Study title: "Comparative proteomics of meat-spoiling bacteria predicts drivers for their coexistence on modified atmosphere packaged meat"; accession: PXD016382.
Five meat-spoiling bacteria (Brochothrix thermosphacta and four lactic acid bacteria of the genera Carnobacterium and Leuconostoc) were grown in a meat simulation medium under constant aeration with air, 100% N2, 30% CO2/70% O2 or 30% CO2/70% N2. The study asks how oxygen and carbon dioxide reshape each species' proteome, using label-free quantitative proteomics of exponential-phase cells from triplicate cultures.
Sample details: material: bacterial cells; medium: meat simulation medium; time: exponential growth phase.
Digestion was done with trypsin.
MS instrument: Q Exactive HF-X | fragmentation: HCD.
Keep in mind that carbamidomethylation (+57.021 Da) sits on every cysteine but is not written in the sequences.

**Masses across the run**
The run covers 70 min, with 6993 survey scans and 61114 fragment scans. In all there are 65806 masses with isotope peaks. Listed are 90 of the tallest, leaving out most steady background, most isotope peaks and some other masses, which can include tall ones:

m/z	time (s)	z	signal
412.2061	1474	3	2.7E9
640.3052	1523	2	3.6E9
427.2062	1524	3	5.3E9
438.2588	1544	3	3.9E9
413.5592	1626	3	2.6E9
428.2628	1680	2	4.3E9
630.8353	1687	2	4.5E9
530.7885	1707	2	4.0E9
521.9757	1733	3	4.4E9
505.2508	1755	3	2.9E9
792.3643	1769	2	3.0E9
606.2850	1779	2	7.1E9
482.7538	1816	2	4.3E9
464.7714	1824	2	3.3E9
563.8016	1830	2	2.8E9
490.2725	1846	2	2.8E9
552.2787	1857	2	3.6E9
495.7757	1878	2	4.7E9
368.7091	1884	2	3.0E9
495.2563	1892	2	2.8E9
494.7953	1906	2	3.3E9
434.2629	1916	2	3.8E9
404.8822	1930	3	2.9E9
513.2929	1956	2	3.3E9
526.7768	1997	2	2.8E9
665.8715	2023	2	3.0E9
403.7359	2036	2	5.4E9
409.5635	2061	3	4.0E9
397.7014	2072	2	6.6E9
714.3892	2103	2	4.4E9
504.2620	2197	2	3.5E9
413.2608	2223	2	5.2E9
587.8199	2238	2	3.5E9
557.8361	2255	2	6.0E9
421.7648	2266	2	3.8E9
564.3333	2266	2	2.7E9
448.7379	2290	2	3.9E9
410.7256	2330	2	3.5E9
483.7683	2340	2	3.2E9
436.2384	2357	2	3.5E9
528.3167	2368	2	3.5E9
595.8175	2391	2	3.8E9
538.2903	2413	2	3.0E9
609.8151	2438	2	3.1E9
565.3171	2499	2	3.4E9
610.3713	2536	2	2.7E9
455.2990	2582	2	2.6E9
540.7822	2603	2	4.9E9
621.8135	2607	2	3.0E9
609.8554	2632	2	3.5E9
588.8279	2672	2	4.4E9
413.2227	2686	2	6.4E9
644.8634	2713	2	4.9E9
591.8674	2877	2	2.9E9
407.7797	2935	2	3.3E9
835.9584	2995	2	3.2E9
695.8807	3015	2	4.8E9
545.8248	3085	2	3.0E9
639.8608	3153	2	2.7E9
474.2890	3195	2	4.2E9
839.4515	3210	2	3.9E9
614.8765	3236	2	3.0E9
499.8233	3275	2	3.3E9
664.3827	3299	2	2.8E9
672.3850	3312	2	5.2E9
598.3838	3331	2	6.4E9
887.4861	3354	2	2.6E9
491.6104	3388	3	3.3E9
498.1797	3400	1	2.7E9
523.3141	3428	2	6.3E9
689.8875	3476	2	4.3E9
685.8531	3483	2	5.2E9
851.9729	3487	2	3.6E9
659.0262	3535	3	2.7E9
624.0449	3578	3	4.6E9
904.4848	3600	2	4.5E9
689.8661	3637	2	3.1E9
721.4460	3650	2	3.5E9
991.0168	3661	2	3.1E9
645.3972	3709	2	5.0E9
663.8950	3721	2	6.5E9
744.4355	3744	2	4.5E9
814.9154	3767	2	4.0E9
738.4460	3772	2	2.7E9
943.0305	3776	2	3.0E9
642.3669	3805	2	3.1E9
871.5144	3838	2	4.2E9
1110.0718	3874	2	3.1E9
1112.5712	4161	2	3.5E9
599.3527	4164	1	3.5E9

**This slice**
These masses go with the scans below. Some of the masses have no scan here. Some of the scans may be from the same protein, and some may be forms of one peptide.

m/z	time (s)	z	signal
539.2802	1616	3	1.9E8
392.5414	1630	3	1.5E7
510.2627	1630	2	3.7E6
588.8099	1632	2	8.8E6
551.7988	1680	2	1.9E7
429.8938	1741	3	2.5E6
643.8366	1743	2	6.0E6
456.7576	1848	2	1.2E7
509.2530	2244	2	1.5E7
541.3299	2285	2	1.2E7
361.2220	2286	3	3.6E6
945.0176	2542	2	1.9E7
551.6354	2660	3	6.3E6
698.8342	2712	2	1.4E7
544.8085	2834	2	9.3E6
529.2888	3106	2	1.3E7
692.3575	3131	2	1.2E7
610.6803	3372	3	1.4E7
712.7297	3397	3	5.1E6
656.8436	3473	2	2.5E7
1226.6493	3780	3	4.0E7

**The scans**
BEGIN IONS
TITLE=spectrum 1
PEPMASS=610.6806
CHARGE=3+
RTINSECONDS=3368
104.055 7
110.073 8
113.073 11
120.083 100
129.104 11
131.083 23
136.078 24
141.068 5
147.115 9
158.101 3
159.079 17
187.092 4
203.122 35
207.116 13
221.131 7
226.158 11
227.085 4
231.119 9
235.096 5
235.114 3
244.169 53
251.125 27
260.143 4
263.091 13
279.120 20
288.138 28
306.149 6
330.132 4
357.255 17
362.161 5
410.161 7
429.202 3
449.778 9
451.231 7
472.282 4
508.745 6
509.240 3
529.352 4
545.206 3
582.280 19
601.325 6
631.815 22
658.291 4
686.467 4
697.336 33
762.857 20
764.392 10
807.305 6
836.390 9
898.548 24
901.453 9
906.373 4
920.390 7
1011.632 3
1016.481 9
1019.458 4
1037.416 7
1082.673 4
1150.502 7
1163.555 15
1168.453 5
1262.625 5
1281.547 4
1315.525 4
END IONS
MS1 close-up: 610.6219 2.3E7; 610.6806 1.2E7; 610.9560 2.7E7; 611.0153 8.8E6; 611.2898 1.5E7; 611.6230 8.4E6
Suggested sequence: YAGVDLEALPDLANLKK [0.90]
Fragment annotation:
  147.115 y1+
  686.467 y6+
  898.548 y8+
  449.778 y8++
  1011.632 y9+
  1082.673 y10+
  235.114 b2+
  129.104 y1-H2O+
  207.116 a2+
  136.078 imm. Y

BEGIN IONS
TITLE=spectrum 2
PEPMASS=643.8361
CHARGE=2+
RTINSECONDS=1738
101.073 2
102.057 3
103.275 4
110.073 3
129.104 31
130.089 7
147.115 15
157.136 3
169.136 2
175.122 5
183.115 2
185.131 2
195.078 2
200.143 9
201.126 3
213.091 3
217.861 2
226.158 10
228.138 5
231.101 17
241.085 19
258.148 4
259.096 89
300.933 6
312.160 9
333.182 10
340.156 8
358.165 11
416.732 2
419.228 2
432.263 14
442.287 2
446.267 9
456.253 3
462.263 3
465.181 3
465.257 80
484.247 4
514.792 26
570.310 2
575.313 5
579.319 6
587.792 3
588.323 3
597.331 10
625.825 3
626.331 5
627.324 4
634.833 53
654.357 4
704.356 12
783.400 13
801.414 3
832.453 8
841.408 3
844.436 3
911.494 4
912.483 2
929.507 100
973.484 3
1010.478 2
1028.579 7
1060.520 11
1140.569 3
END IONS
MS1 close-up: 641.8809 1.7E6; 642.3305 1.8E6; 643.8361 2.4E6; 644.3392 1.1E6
Suggested sequence: EEVPKEEIGEK [0.99]
Fragment annotation:
  147.115 y1+
  333.182 y3+
  446.267 y4+
  575.313 y5+
  704.356 y6+
  832.453 y7+
  416.732 y7++
  929.507 y8+
  465.257 y8++
  1028.579 y9+
  514.792 y9++
  579.319 y10++
  259.096 b2+
  358.165 b3+
  841.408 b7+
  1140.569 b10+
  129.104 y1-H2O+
  130.089 y1-NH3+
  258.148 y2-H2O+
  911.494 y8-H2O+
  912.483 y8-NH3+
  456.253 y8-H2O++
  570.310 y10-H2O++
  241.085 b2-H2O+
  340.156 b3-H2O+
  102.057 a1+
  231.101 a2+
  634.833 prec-H2O++
  226.158 internal-PK
  484.247 internal-PKEE
  597.331 internal-PKEEI
  654.357 internal-PKEEIG

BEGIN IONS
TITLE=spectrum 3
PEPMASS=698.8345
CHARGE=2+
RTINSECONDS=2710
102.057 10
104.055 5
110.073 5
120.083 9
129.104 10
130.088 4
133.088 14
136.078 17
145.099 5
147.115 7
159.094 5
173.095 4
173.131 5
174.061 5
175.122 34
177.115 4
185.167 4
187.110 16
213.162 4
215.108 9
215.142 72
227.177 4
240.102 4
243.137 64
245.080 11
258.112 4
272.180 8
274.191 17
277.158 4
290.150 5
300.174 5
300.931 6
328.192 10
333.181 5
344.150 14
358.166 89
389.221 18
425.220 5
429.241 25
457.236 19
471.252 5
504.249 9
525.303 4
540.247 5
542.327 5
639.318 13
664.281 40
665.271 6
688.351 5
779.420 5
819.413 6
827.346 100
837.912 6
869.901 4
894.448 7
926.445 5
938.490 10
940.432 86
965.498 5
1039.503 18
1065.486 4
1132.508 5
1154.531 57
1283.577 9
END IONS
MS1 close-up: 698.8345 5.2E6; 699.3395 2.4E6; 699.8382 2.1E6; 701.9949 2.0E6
Suggested sequence: LEDVLYCDVDR [0.99]
Fragment annotation:
  175.122 y1+
  290.150 y2+
  389.221 y3+
  504.249 y4+
  664.281 y5+
  827.346 y6+
  940.432 y7+
  1039.503 y8+
  1154.531 y9+
  1283.577 y10+
  243.137 b2+
  358.166 b3+
  457.236 b4+
  215.142 a2+
  429.241 a4+
  185.167 internal-VL-CO
  187.110 internal-DV-CO
  213.162 internal-VL
  215.108 internal-DV
  245.080 internal-ED
  277.158 internal-LY
  328.192 internal-DVL
  344.150 internal-EDV
  102.057 imm. E
  136.078 imm. Y

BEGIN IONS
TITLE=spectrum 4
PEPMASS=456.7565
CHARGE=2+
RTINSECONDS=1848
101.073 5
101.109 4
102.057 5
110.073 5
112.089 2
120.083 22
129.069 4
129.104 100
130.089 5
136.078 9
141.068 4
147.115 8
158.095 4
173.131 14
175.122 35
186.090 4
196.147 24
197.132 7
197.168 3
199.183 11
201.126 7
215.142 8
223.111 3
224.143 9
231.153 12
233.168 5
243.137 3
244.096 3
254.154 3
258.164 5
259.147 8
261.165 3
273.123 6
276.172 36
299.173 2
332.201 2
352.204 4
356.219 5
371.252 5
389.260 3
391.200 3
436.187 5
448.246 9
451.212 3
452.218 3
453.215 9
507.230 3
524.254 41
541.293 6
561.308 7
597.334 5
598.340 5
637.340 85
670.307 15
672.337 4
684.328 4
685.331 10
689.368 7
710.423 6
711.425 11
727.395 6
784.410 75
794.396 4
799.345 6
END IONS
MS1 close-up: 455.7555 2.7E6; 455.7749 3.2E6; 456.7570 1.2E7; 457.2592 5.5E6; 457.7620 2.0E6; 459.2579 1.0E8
Suggested sequence: KFIAYDR [0.99]
Fragment annotation:
  175.122 y1+
  453.215 y3+
  524.254 y4+
  637.340 y5+
  784.410 y6+
  276.172 b2+
  389.260 b3+
  158.095 y1-NH3+
  273.123 y2-NH3+
  436.187 y3-NH3+
  507.230 y4-NH3+
  258.164 b2-H2O+
  259.147 b2-NH3+
  371.252 b3-H2O+
  101.109 a1+
  448.246 prec-NH3++
  233.168 internal-FI-CO
  261.165 internal-FI
  332.201 internal-FIA
  112.089 imm. R-NH3
  120.083 imm. F
  136.078 imm. Y

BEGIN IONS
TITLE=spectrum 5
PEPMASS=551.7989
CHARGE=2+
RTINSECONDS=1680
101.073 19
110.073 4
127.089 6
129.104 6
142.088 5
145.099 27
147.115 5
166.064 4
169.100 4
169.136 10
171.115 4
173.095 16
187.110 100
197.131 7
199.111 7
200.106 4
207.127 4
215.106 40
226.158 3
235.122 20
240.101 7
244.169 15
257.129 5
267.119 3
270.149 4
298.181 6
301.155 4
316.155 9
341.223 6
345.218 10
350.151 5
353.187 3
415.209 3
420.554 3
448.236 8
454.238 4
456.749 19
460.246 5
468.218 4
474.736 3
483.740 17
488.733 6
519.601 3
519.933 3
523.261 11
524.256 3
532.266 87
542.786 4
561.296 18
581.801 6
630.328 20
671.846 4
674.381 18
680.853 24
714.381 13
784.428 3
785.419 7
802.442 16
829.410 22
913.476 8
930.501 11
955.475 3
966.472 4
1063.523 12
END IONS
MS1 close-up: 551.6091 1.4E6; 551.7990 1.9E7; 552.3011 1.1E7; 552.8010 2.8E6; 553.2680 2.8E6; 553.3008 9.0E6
Suggested sequence: TAQQLTDTPK [0.99]
Fragment annotation:
  147.115 y1+
  244.169 y2+
  345.218 y3+
  460.246 y4+
  561.296 y5+
  674.381 y6+
  802.442 y7+
  930.501 y8+
  173.095 b2+
  301.155 b3+
  129.104 y1-H2O+
  226.158 y2-H2O+
  784.428 y7-H2O+
  785.419 y7-NH3+
  913.476 y8-NH3+
  456.749 y8-H2O++
  145.099 a2+
  101.073 imm. Q

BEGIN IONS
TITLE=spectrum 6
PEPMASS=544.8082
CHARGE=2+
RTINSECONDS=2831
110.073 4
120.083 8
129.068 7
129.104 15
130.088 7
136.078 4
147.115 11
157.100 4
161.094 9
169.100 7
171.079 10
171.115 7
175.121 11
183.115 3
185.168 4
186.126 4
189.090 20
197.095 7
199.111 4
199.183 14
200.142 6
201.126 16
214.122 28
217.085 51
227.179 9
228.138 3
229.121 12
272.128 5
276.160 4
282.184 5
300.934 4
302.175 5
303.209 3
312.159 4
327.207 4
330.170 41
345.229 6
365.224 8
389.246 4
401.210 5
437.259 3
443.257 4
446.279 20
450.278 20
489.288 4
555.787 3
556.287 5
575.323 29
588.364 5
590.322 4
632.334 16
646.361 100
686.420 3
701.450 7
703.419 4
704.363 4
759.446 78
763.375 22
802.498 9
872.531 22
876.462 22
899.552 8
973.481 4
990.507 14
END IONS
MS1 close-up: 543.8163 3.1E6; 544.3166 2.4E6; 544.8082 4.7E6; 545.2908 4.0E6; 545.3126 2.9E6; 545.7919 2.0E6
Suggested sequence: TDILAETGIR [0.99]
Fragment annotation:
  175.121 y1+
  345.229 y3+
  446.279 y4+
  575.323 y5+
  646.361 y6+
  759.446 y7+
  872.531 y8+
  217.085 b2+
  330.170 b3+
  443.257 b4+
  312.159 b3-H2O+
  189.090 a2+
  302.175 a3+
  171.115 internal-GI
  199.183 internal-IL-CO
  201.126 internal-DI-CO
  227.179 internal-IL
  229.121 internal-DI
  401.210 internal-ETGI
Probable second peptide in the scan: VNLMNELEK (2+, m/z 545.29): y1+ 147.115, b2+ 214.122, y2+ 276.160, b3+ 327.207, y3+ 389.246, y5+ 632.334, y6+ 763.375, y7+ 876.462, y8+ 990.507

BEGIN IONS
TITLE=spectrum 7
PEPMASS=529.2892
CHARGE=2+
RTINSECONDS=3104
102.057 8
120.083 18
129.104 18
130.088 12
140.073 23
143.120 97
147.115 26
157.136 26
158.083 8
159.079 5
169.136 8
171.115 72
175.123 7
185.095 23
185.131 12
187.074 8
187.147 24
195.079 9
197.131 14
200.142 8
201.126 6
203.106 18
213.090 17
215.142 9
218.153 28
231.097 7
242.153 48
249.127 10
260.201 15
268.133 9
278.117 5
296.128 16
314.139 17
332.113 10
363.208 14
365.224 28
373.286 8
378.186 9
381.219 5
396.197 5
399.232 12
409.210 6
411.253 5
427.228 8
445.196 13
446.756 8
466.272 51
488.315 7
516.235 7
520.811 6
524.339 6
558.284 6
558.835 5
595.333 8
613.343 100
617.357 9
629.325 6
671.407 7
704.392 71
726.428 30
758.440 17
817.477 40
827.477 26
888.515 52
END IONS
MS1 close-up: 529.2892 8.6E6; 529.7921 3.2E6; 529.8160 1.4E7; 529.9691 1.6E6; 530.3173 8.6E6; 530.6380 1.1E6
Suggested sequence: ETTLFTFAK [0.99]
Fragment annotation:
  147.115 y1+
  218.153 y2+
  365.224 y3+
  466.272 y4+
  613.343 y5+
  726.428 y6+
  827.477 y7+
  129.104 y1-H2O+
  130.088 y1-NH3+
  200.142 y2-H2O+
  201.126 y2-NH3+
  595.333 y5-H2O+
  213.090 b2-H2O+
  314.139 b3-H2O+
  427.228 b4-H2O+
  102.057 a1+
  203.106 a2+
  378.186 internal-FTF-H2O
  396.197 internal-FTF
  120.083 imm. F

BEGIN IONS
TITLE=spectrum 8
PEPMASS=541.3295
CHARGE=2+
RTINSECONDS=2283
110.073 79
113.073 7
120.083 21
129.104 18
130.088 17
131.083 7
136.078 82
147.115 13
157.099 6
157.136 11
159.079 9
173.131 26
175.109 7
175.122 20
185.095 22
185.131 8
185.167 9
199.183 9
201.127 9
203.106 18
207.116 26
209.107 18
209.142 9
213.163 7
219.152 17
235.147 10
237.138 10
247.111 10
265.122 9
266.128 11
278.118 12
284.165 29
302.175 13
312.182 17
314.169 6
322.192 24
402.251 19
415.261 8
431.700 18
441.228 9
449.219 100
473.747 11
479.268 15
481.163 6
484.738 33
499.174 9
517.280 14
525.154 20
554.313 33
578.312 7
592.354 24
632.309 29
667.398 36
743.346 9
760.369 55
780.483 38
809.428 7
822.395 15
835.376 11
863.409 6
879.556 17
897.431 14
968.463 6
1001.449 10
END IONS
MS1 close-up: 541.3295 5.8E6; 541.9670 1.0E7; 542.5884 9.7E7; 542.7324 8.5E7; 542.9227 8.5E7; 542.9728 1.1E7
Suggested sequence: TTVLIIEHR [0.99]
Fragment annotation:
  175.122 y1+
  312.182 y2+
  441.228 y3+
  554.313 y4+
  667.398 y5+
  780.483 y6+
  879.556 y7+
  203.106 b2+
  302.175 b3+
  415.261 b4+
  185.095 b2-H2O+
  284.165 b3-H2O+
  175.109 a2+
  110.073 imm. H

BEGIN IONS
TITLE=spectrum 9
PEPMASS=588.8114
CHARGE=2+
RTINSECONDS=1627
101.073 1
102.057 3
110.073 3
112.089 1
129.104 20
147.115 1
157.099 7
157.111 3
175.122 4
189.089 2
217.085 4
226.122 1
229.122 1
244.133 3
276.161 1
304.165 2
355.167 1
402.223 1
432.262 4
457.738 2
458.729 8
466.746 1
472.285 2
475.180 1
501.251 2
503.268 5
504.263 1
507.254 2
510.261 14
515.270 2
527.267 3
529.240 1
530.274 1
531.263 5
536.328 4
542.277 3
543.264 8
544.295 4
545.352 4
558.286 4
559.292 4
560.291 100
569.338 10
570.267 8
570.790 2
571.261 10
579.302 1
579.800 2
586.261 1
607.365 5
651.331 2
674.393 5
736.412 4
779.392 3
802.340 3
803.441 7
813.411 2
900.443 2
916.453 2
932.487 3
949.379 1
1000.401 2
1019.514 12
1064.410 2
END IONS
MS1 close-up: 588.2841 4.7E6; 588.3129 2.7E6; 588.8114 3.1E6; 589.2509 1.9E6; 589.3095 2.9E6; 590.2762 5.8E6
Suggested sequence: GVSEEEIKER at M+1 [0.99]
Fragment annotation:
  175.122 y1+
  304.165 y2+
  432.262 y3+
  545.352 y4+
  674.393 y5+
  803.441 y6+
  402.223 y6++
  932.487 y7+
  466.746 y7++
  1019.514 y8+
  510.261 y8++
  157.099 b2+
  244.133 b3+
  501.251 b9++
  157.111 y1-H2O+
  457.738 y7-H2O++
  226.122 b3-H2O+
  355.167 b4-H2O+
  129.104 a2+
  579.302 prec-H2O++
  579.800 prec-NH3++
  102.057 imm. E
  112.089 imm. R-NH3

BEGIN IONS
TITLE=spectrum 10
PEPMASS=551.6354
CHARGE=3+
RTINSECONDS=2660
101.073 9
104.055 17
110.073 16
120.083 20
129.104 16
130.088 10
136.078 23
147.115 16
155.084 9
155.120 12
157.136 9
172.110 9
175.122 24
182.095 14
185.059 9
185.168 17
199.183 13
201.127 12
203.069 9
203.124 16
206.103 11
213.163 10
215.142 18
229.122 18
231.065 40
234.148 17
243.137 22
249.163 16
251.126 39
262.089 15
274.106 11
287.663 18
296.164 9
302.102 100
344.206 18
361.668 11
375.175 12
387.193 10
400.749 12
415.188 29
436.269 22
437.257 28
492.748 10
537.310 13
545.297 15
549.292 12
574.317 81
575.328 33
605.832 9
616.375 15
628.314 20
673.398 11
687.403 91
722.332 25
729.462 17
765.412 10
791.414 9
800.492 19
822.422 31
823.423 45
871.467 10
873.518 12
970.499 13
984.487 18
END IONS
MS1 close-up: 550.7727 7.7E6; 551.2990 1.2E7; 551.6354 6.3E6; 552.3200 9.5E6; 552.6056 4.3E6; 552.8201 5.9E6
Suggested sequence: QAIELIDQIHQESK at M+1 [0.95]
Fragment annotation:
  147.115 y1+
  234.148 y2+
  628.314 y5+
  984.487 y8+
  492.748 y8++
  549.292 y9++
  605.832 y10++
  129.104 y1-H2O+
  130.088 y1-NH3+
  182.095 b2-H2O+
  296.164 b3-NH3+
  537.310 b5-H2O+
  101.073 a1+
  172.110 a2+
  545.297 prec-H2O+++
  110.073 imm. H

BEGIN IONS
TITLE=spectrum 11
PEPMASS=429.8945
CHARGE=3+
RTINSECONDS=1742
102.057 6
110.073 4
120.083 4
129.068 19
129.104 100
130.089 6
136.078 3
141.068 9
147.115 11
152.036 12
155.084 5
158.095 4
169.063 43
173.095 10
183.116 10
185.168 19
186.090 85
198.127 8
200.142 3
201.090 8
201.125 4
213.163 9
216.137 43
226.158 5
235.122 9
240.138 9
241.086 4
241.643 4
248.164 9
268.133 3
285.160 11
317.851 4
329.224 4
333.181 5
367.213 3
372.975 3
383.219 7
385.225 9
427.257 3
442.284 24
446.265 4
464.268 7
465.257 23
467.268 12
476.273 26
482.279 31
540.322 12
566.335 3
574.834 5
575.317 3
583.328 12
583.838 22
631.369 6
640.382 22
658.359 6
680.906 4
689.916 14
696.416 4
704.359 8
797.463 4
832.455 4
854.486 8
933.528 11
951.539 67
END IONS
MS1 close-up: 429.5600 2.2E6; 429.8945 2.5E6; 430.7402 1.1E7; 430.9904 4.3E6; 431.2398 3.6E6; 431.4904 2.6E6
Suggested sequence: EEVPKEEIGEK at M+1 [0.90]
Fragment annotation:
  147.115 y1+
  333.181 y3+
  446.265 y4+
  575.317 y5+
  704.359 y6+
  832.455 y7+
  465.257 y8++
  129.104 y1-H2O+
  130.089 y1-NH3+
  241.086 b2-H2O+
  102.057 a1+

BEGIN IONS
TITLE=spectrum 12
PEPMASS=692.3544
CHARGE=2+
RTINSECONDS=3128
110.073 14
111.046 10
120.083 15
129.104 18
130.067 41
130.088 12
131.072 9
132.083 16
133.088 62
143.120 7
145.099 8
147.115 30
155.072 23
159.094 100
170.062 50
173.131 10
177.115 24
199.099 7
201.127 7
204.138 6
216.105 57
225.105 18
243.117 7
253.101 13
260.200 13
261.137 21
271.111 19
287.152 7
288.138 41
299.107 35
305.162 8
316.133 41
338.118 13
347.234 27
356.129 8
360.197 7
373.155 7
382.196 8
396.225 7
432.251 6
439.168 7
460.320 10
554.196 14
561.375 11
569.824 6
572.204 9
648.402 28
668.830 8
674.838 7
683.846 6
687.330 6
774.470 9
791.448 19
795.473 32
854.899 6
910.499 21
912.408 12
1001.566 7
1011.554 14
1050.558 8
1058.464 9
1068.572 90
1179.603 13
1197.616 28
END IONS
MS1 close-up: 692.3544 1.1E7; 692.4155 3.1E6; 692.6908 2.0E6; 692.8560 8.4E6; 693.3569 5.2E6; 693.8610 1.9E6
Suggested sequence: WEGTDFSTLSIK [0.99]
Fragment annotation:
  147.115 y1+
  260.200 y2+
  347.234 y3+
  460.320 y4+
  648.402 y6+
  795.473 y7+
  910.499 y8+
  1011.554 y9+
  1068.572 y10+
  1197.616 y11+
  316.133 b2+
  373.155 b3+
  129.104 y1-H2O+
  130.088 y1-NH3+
  1050.558 y10-H2O+
  1179.603 y11-H2O+
  288.138 a2+
  683.846 prec-NH3++
  173.131 internal-LS-CO
  201.127 internal-LS
  120.083 imm. F
  159.094 imm. W

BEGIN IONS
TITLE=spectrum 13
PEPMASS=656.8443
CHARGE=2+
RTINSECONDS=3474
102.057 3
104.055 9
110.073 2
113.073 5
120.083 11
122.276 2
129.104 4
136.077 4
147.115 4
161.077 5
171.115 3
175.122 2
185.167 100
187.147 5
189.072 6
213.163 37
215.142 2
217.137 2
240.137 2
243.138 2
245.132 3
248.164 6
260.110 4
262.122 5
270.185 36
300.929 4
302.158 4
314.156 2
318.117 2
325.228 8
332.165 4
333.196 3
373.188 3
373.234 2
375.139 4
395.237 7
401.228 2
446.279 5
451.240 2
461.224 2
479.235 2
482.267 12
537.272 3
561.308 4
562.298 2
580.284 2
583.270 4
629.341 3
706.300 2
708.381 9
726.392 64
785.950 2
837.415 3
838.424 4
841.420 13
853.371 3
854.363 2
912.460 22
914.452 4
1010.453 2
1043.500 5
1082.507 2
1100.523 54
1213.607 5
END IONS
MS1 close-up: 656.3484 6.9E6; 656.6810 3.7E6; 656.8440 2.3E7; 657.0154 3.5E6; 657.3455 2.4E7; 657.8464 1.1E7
Suggested sequence: VLGMADPFSFTK [0.99]
Fragment annotation:
  147.115 y1+
  248.164 y2+
  395.237 y3+
  482.267 y4+
  629.341 y5+
  726.392 y6+
  841.420 y7+
  912.460 y8+
  1043.500 y9+
  1100.523 y10+
  1213.607 y11+
  213.163 b2+
  270.185 b3+
  401.228 b4+
  129.104 y1-H2O+
  708.381 y6-H2O+
  1082.507 y10-H2O+
  185.167 a2+
  373.234 a4+
  161.077 internal-GM-CO
  171.115 internal-LG
  189.072 internal-GM
  217.137 internal-PF-CO
  245.132 internal-PF
  260.110 internal-GMA
  302.158 internal-LGM
  314.156 internal-PFS-H2O
  318.117 internal-MAD
  332.165 internal-PFS
  375.139 internal-GMAD
  479.235 internal-PFSF
  580.284 internal-PFSFT
  104.055 imm. M
  120.083 imm. F

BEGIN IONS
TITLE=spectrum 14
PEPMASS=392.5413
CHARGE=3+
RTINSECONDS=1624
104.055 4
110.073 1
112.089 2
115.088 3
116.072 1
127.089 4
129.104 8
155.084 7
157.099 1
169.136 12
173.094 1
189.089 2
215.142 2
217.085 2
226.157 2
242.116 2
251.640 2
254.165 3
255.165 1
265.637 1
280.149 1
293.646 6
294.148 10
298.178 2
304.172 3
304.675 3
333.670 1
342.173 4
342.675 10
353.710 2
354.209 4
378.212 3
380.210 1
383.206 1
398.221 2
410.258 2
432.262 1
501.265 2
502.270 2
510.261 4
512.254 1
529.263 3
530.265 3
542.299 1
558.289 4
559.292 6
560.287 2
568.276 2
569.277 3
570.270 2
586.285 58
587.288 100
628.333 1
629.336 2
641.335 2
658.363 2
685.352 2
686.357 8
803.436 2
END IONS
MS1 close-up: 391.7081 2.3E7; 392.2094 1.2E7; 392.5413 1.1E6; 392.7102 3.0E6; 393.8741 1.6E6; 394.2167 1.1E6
Suggested sequence: GVSEEEIKER [0.85]
Fragment annotation:
  432.262 y3+
  803.436 y6+
  510.261 y8++
  157.099 b2+
  129.104 a2+

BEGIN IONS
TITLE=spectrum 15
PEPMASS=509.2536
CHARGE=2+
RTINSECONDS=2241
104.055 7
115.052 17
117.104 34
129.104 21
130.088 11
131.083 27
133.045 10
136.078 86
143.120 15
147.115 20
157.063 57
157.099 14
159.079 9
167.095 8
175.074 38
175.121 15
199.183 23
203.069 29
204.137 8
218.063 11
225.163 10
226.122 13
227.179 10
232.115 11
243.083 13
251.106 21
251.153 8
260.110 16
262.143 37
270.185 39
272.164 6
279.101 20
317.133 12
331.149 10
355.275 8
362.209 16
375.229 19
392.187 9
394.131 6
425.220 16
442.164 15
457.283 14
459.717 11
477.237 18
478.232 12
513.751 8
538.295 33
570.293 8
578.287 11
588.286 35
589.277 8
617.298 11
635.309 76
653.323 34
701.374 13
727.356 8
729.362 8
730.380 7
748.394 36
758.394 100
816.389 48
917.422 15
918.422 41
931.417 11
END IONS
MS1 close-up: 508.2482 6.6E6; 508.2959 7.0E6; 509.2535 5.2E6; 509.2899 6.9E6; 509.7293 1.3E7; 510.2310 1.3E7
Suggested sequence: VCGLYSYR [0.99]
Fragment annotation:
  175.121 y1+
  425.220 y3+
  588.286 y4+
  701.374 y5+
  758.394 y6+
  918.422 y7+
  459.717 y7++
  260.110 b2+
  317.133 b3+
  232.115 a2+
  331.149 internal-CGL
  133.045 imm. C(cam)
  136.078 imm. Y
Probable second peptide in the scan: SDYDYLDK (2+, m/z 509.73): y1+ 147.115, b2+ 203.069, y2+ 262.143, y3+ 375.229, y4+ 538.295, y5+ 653.323, y6+ 816.389, y7+ 931.417

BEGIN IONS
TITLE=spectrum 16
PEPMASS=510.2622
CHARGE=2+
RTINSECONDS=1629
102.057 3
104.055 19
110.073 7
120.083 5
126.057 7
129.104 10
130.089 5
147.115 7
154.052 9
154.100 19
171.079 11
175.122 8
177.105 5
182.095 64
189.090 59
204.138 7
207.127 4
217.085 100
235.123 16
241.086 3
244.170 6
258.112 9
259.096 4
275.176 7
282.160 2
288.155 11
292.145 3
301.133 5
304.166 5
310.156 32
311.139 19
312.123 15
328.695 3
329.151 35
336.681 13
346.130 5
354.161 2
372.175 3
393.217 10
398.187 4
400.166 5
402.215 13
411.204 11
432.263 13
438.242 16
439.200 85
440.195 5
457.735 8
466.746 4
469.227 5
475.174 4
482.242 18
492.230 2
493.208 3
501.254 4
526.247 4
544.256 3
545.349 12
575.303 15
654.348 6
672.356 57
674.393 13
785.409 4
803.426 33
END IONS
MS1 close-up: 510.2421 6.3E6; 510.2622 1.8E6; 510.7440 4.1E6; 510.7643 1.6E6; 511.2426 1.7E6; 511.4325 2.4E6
Suggested sequence: SEEEIKER [0.99]
Fragment annotation:
  175.122 y1+
  304.166 y2+
  432.263 y3+
  545.349 y4+
  674.393 y5+
  466.746 y7++
  217.085 b2+
  346.130 b3+
  475.174 b4+
  328.695 y5-H2O++
  393.217 y6-H2O++
  457.735 y7-H2O++
  189.090 a2+
  501.254 prec-H2O++
  102.057 imm. E

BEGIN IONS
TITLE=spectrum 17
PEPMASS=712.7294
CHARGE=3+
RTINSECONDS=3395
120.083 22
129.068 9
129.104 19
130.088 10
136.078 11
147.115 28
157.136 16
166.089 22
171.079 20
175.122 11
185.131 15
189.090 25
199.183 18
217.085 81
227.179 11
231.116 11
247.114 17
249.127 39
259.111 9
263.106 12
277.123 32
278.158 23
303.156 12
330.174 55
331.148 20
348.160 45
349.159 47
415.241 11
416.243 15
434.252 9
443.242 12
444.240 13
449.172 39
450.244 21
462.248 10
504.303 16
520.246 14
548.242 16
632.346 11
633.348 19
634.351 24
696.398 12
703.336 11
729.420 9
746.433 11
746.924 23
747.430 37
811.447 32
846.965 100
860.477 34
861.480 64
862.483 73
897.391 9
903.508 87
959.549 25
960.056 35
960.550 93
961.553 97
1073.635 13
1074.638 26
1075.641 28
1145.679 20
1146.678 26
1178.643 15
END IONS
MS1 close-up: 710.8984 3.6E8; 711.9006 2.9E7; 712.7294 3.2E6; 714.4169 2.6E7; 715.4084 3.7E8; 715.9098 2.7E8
Suggested sequence: TDILAETGIREPLYITAMK at M+1 [0.99]
Fragment annotation:
  147.115 y1+
  278.158 y2+
  450.244 y4+
  696.398 y12++
  746.924 y13++
  811.447 y14++
  846.965 y15++
  903.508 y16++
  960.056 y17++
  217.085 b2+
  330.174 b3+
  129.104 y1-H2O+
  130.088 y1-NH3+
  189.090 a2+
  136.078 imm. Y
  747.430 y13++ 13C
  960.550 y17++ 13C

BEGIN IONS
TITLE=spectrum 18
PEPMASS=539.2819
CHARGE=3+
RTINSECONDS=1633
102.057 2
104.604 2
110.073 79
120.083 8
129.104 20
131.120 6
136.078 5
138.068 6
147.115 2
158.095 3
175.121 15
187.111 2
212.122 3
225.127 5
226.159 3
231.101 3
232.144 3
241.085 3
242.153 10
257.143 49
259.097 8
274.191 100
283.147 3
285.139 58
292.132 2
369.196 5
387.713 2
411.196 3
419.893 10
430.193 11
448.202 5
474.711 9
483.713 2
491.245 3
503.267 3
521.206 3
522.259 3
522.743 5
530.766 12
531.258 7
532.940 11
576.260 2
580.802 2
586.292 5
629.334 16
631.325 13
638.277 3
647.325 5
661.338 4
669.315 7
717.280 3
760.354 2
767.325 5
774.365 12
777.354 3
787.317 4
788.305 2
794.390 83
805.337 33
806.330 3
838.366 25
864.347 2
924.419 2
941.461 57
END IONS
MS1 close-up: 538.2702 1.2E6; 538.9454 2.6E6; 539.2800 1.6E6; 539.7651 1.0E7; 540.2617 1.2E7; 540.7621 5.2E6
Suggested sequence: EEVPKEEIGEKGDR at M+1 [0.70]
Fragment annotation:
  175.121 y1+
  661.338 y6+
  387.713 y7++
  580.802 y10++
  629.334 y11++
  419.893 y11+++
  259.097 b2+
  158.095 y1-NH3+
  241.085 b2-H2O+
  102.057 a1+
  231.101 a2+
  532.940 prec-H2O+++

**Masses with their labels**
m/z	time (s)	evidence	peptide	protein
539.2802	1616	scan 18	EEVPKEEIGEKGDR at M+1 (uncertain)	Uncharacterized protein (A0A2R8A2G1), if the peptide is right
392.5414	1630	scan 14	GVSEEEIKER	Heme ABC transporter ATP-binding protein (A0A7Z8G5A4)
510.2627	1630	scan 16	SEEEIKER	Heme ABC transporter ATP-binding protein (A0A7Z8G5A4)
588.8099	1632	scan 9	GVSEEEIKER at M+1	Heme ABC transporter ATP-binding protein (A0A7Z8G5A4)
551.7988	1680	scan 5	TAQQLTDTPK	Uncharacterized protein (A0A2R8A2G1)
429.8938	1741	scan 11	EEVPKEEIGEK at M+1	Uncharacterized protein (A0A2R8A2G1)
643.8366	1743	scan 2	EEVPKEEIGEK	Uncharacterized protein (A0A2R8A2G1)
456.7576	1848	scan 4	KFIAYDR	Heme ABC transporter ATP-binding protein (A0A7Z8G5A4)
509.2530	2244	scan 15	VCGLYSYR	Heme ABC transporter ATP-binding protein (A0A7Z8G5A4)
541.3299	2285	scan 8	TTVLIIEHR	Heme ABC transporter ATP-binding protein (A0A7Z8G5A4)
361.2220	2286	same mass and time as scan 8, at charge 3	TTVLIIEHR	Heme ABC transporter ATP-binding protein (A0A7Z8G5A4)
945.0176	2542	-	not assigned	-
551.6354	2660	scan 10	QAIELIDQIHQESK at M+1	Heme ABC transporter ATP-binding protein (A0A7Z8G5A4)
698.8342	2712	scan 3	LEDVLYCDVDR	Heme ABC transporter ATP-binding protein (A0A7Z8G5A4)
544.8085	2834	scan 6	TDILAETGIR	Heme ABC transporter ATP-binding protein (A0A7Z8G5A4)
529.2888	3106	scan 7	ETTLFTFAK	Heme ABC transporter ATP-binding protein (A0A7Z8G5A4)
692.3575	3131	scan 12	WEGTDFSTLSIK	Heme ABC transporter ATP-binding protein (A0A7Z8G5A4)
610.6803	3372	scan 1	YAGVDLEALPDLANLKK	Heme ABC transporter ATP-binding protein (A0A7Z8G5A4)
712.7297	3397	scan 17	TDILAETGIREPLYITAMK at M+1	Heme ABC transporter ATP-binding protein (A0A7Z8G5A4)
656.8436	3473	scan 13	VLGMADPFSFTK	Heme ABC transporter ATP-binding protein (A0A7Z8G5A4)
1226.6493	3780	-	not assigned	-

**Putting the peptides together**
- Scans 1, 3, 4, 6, 7, 8, 9, 10, 12, 13, 14, 15, 16 and 17: 13 peptides of Heme ABC transporter ATP-binding protein (CKN69_06920, A0A7Z8G5A4). These scans cover residues 183-216, 237-272, 362-373, 407-416, 423-430 and 537-564 of its 569 residues.
- Scans 2, 5 and 11: 2 peptides of Uncharacterized protein (CKN69_05795, A0A2R8A2G1). These scans cover residues 68-77 and 91-101 of its 111 residues. Scan 18 may belong here too.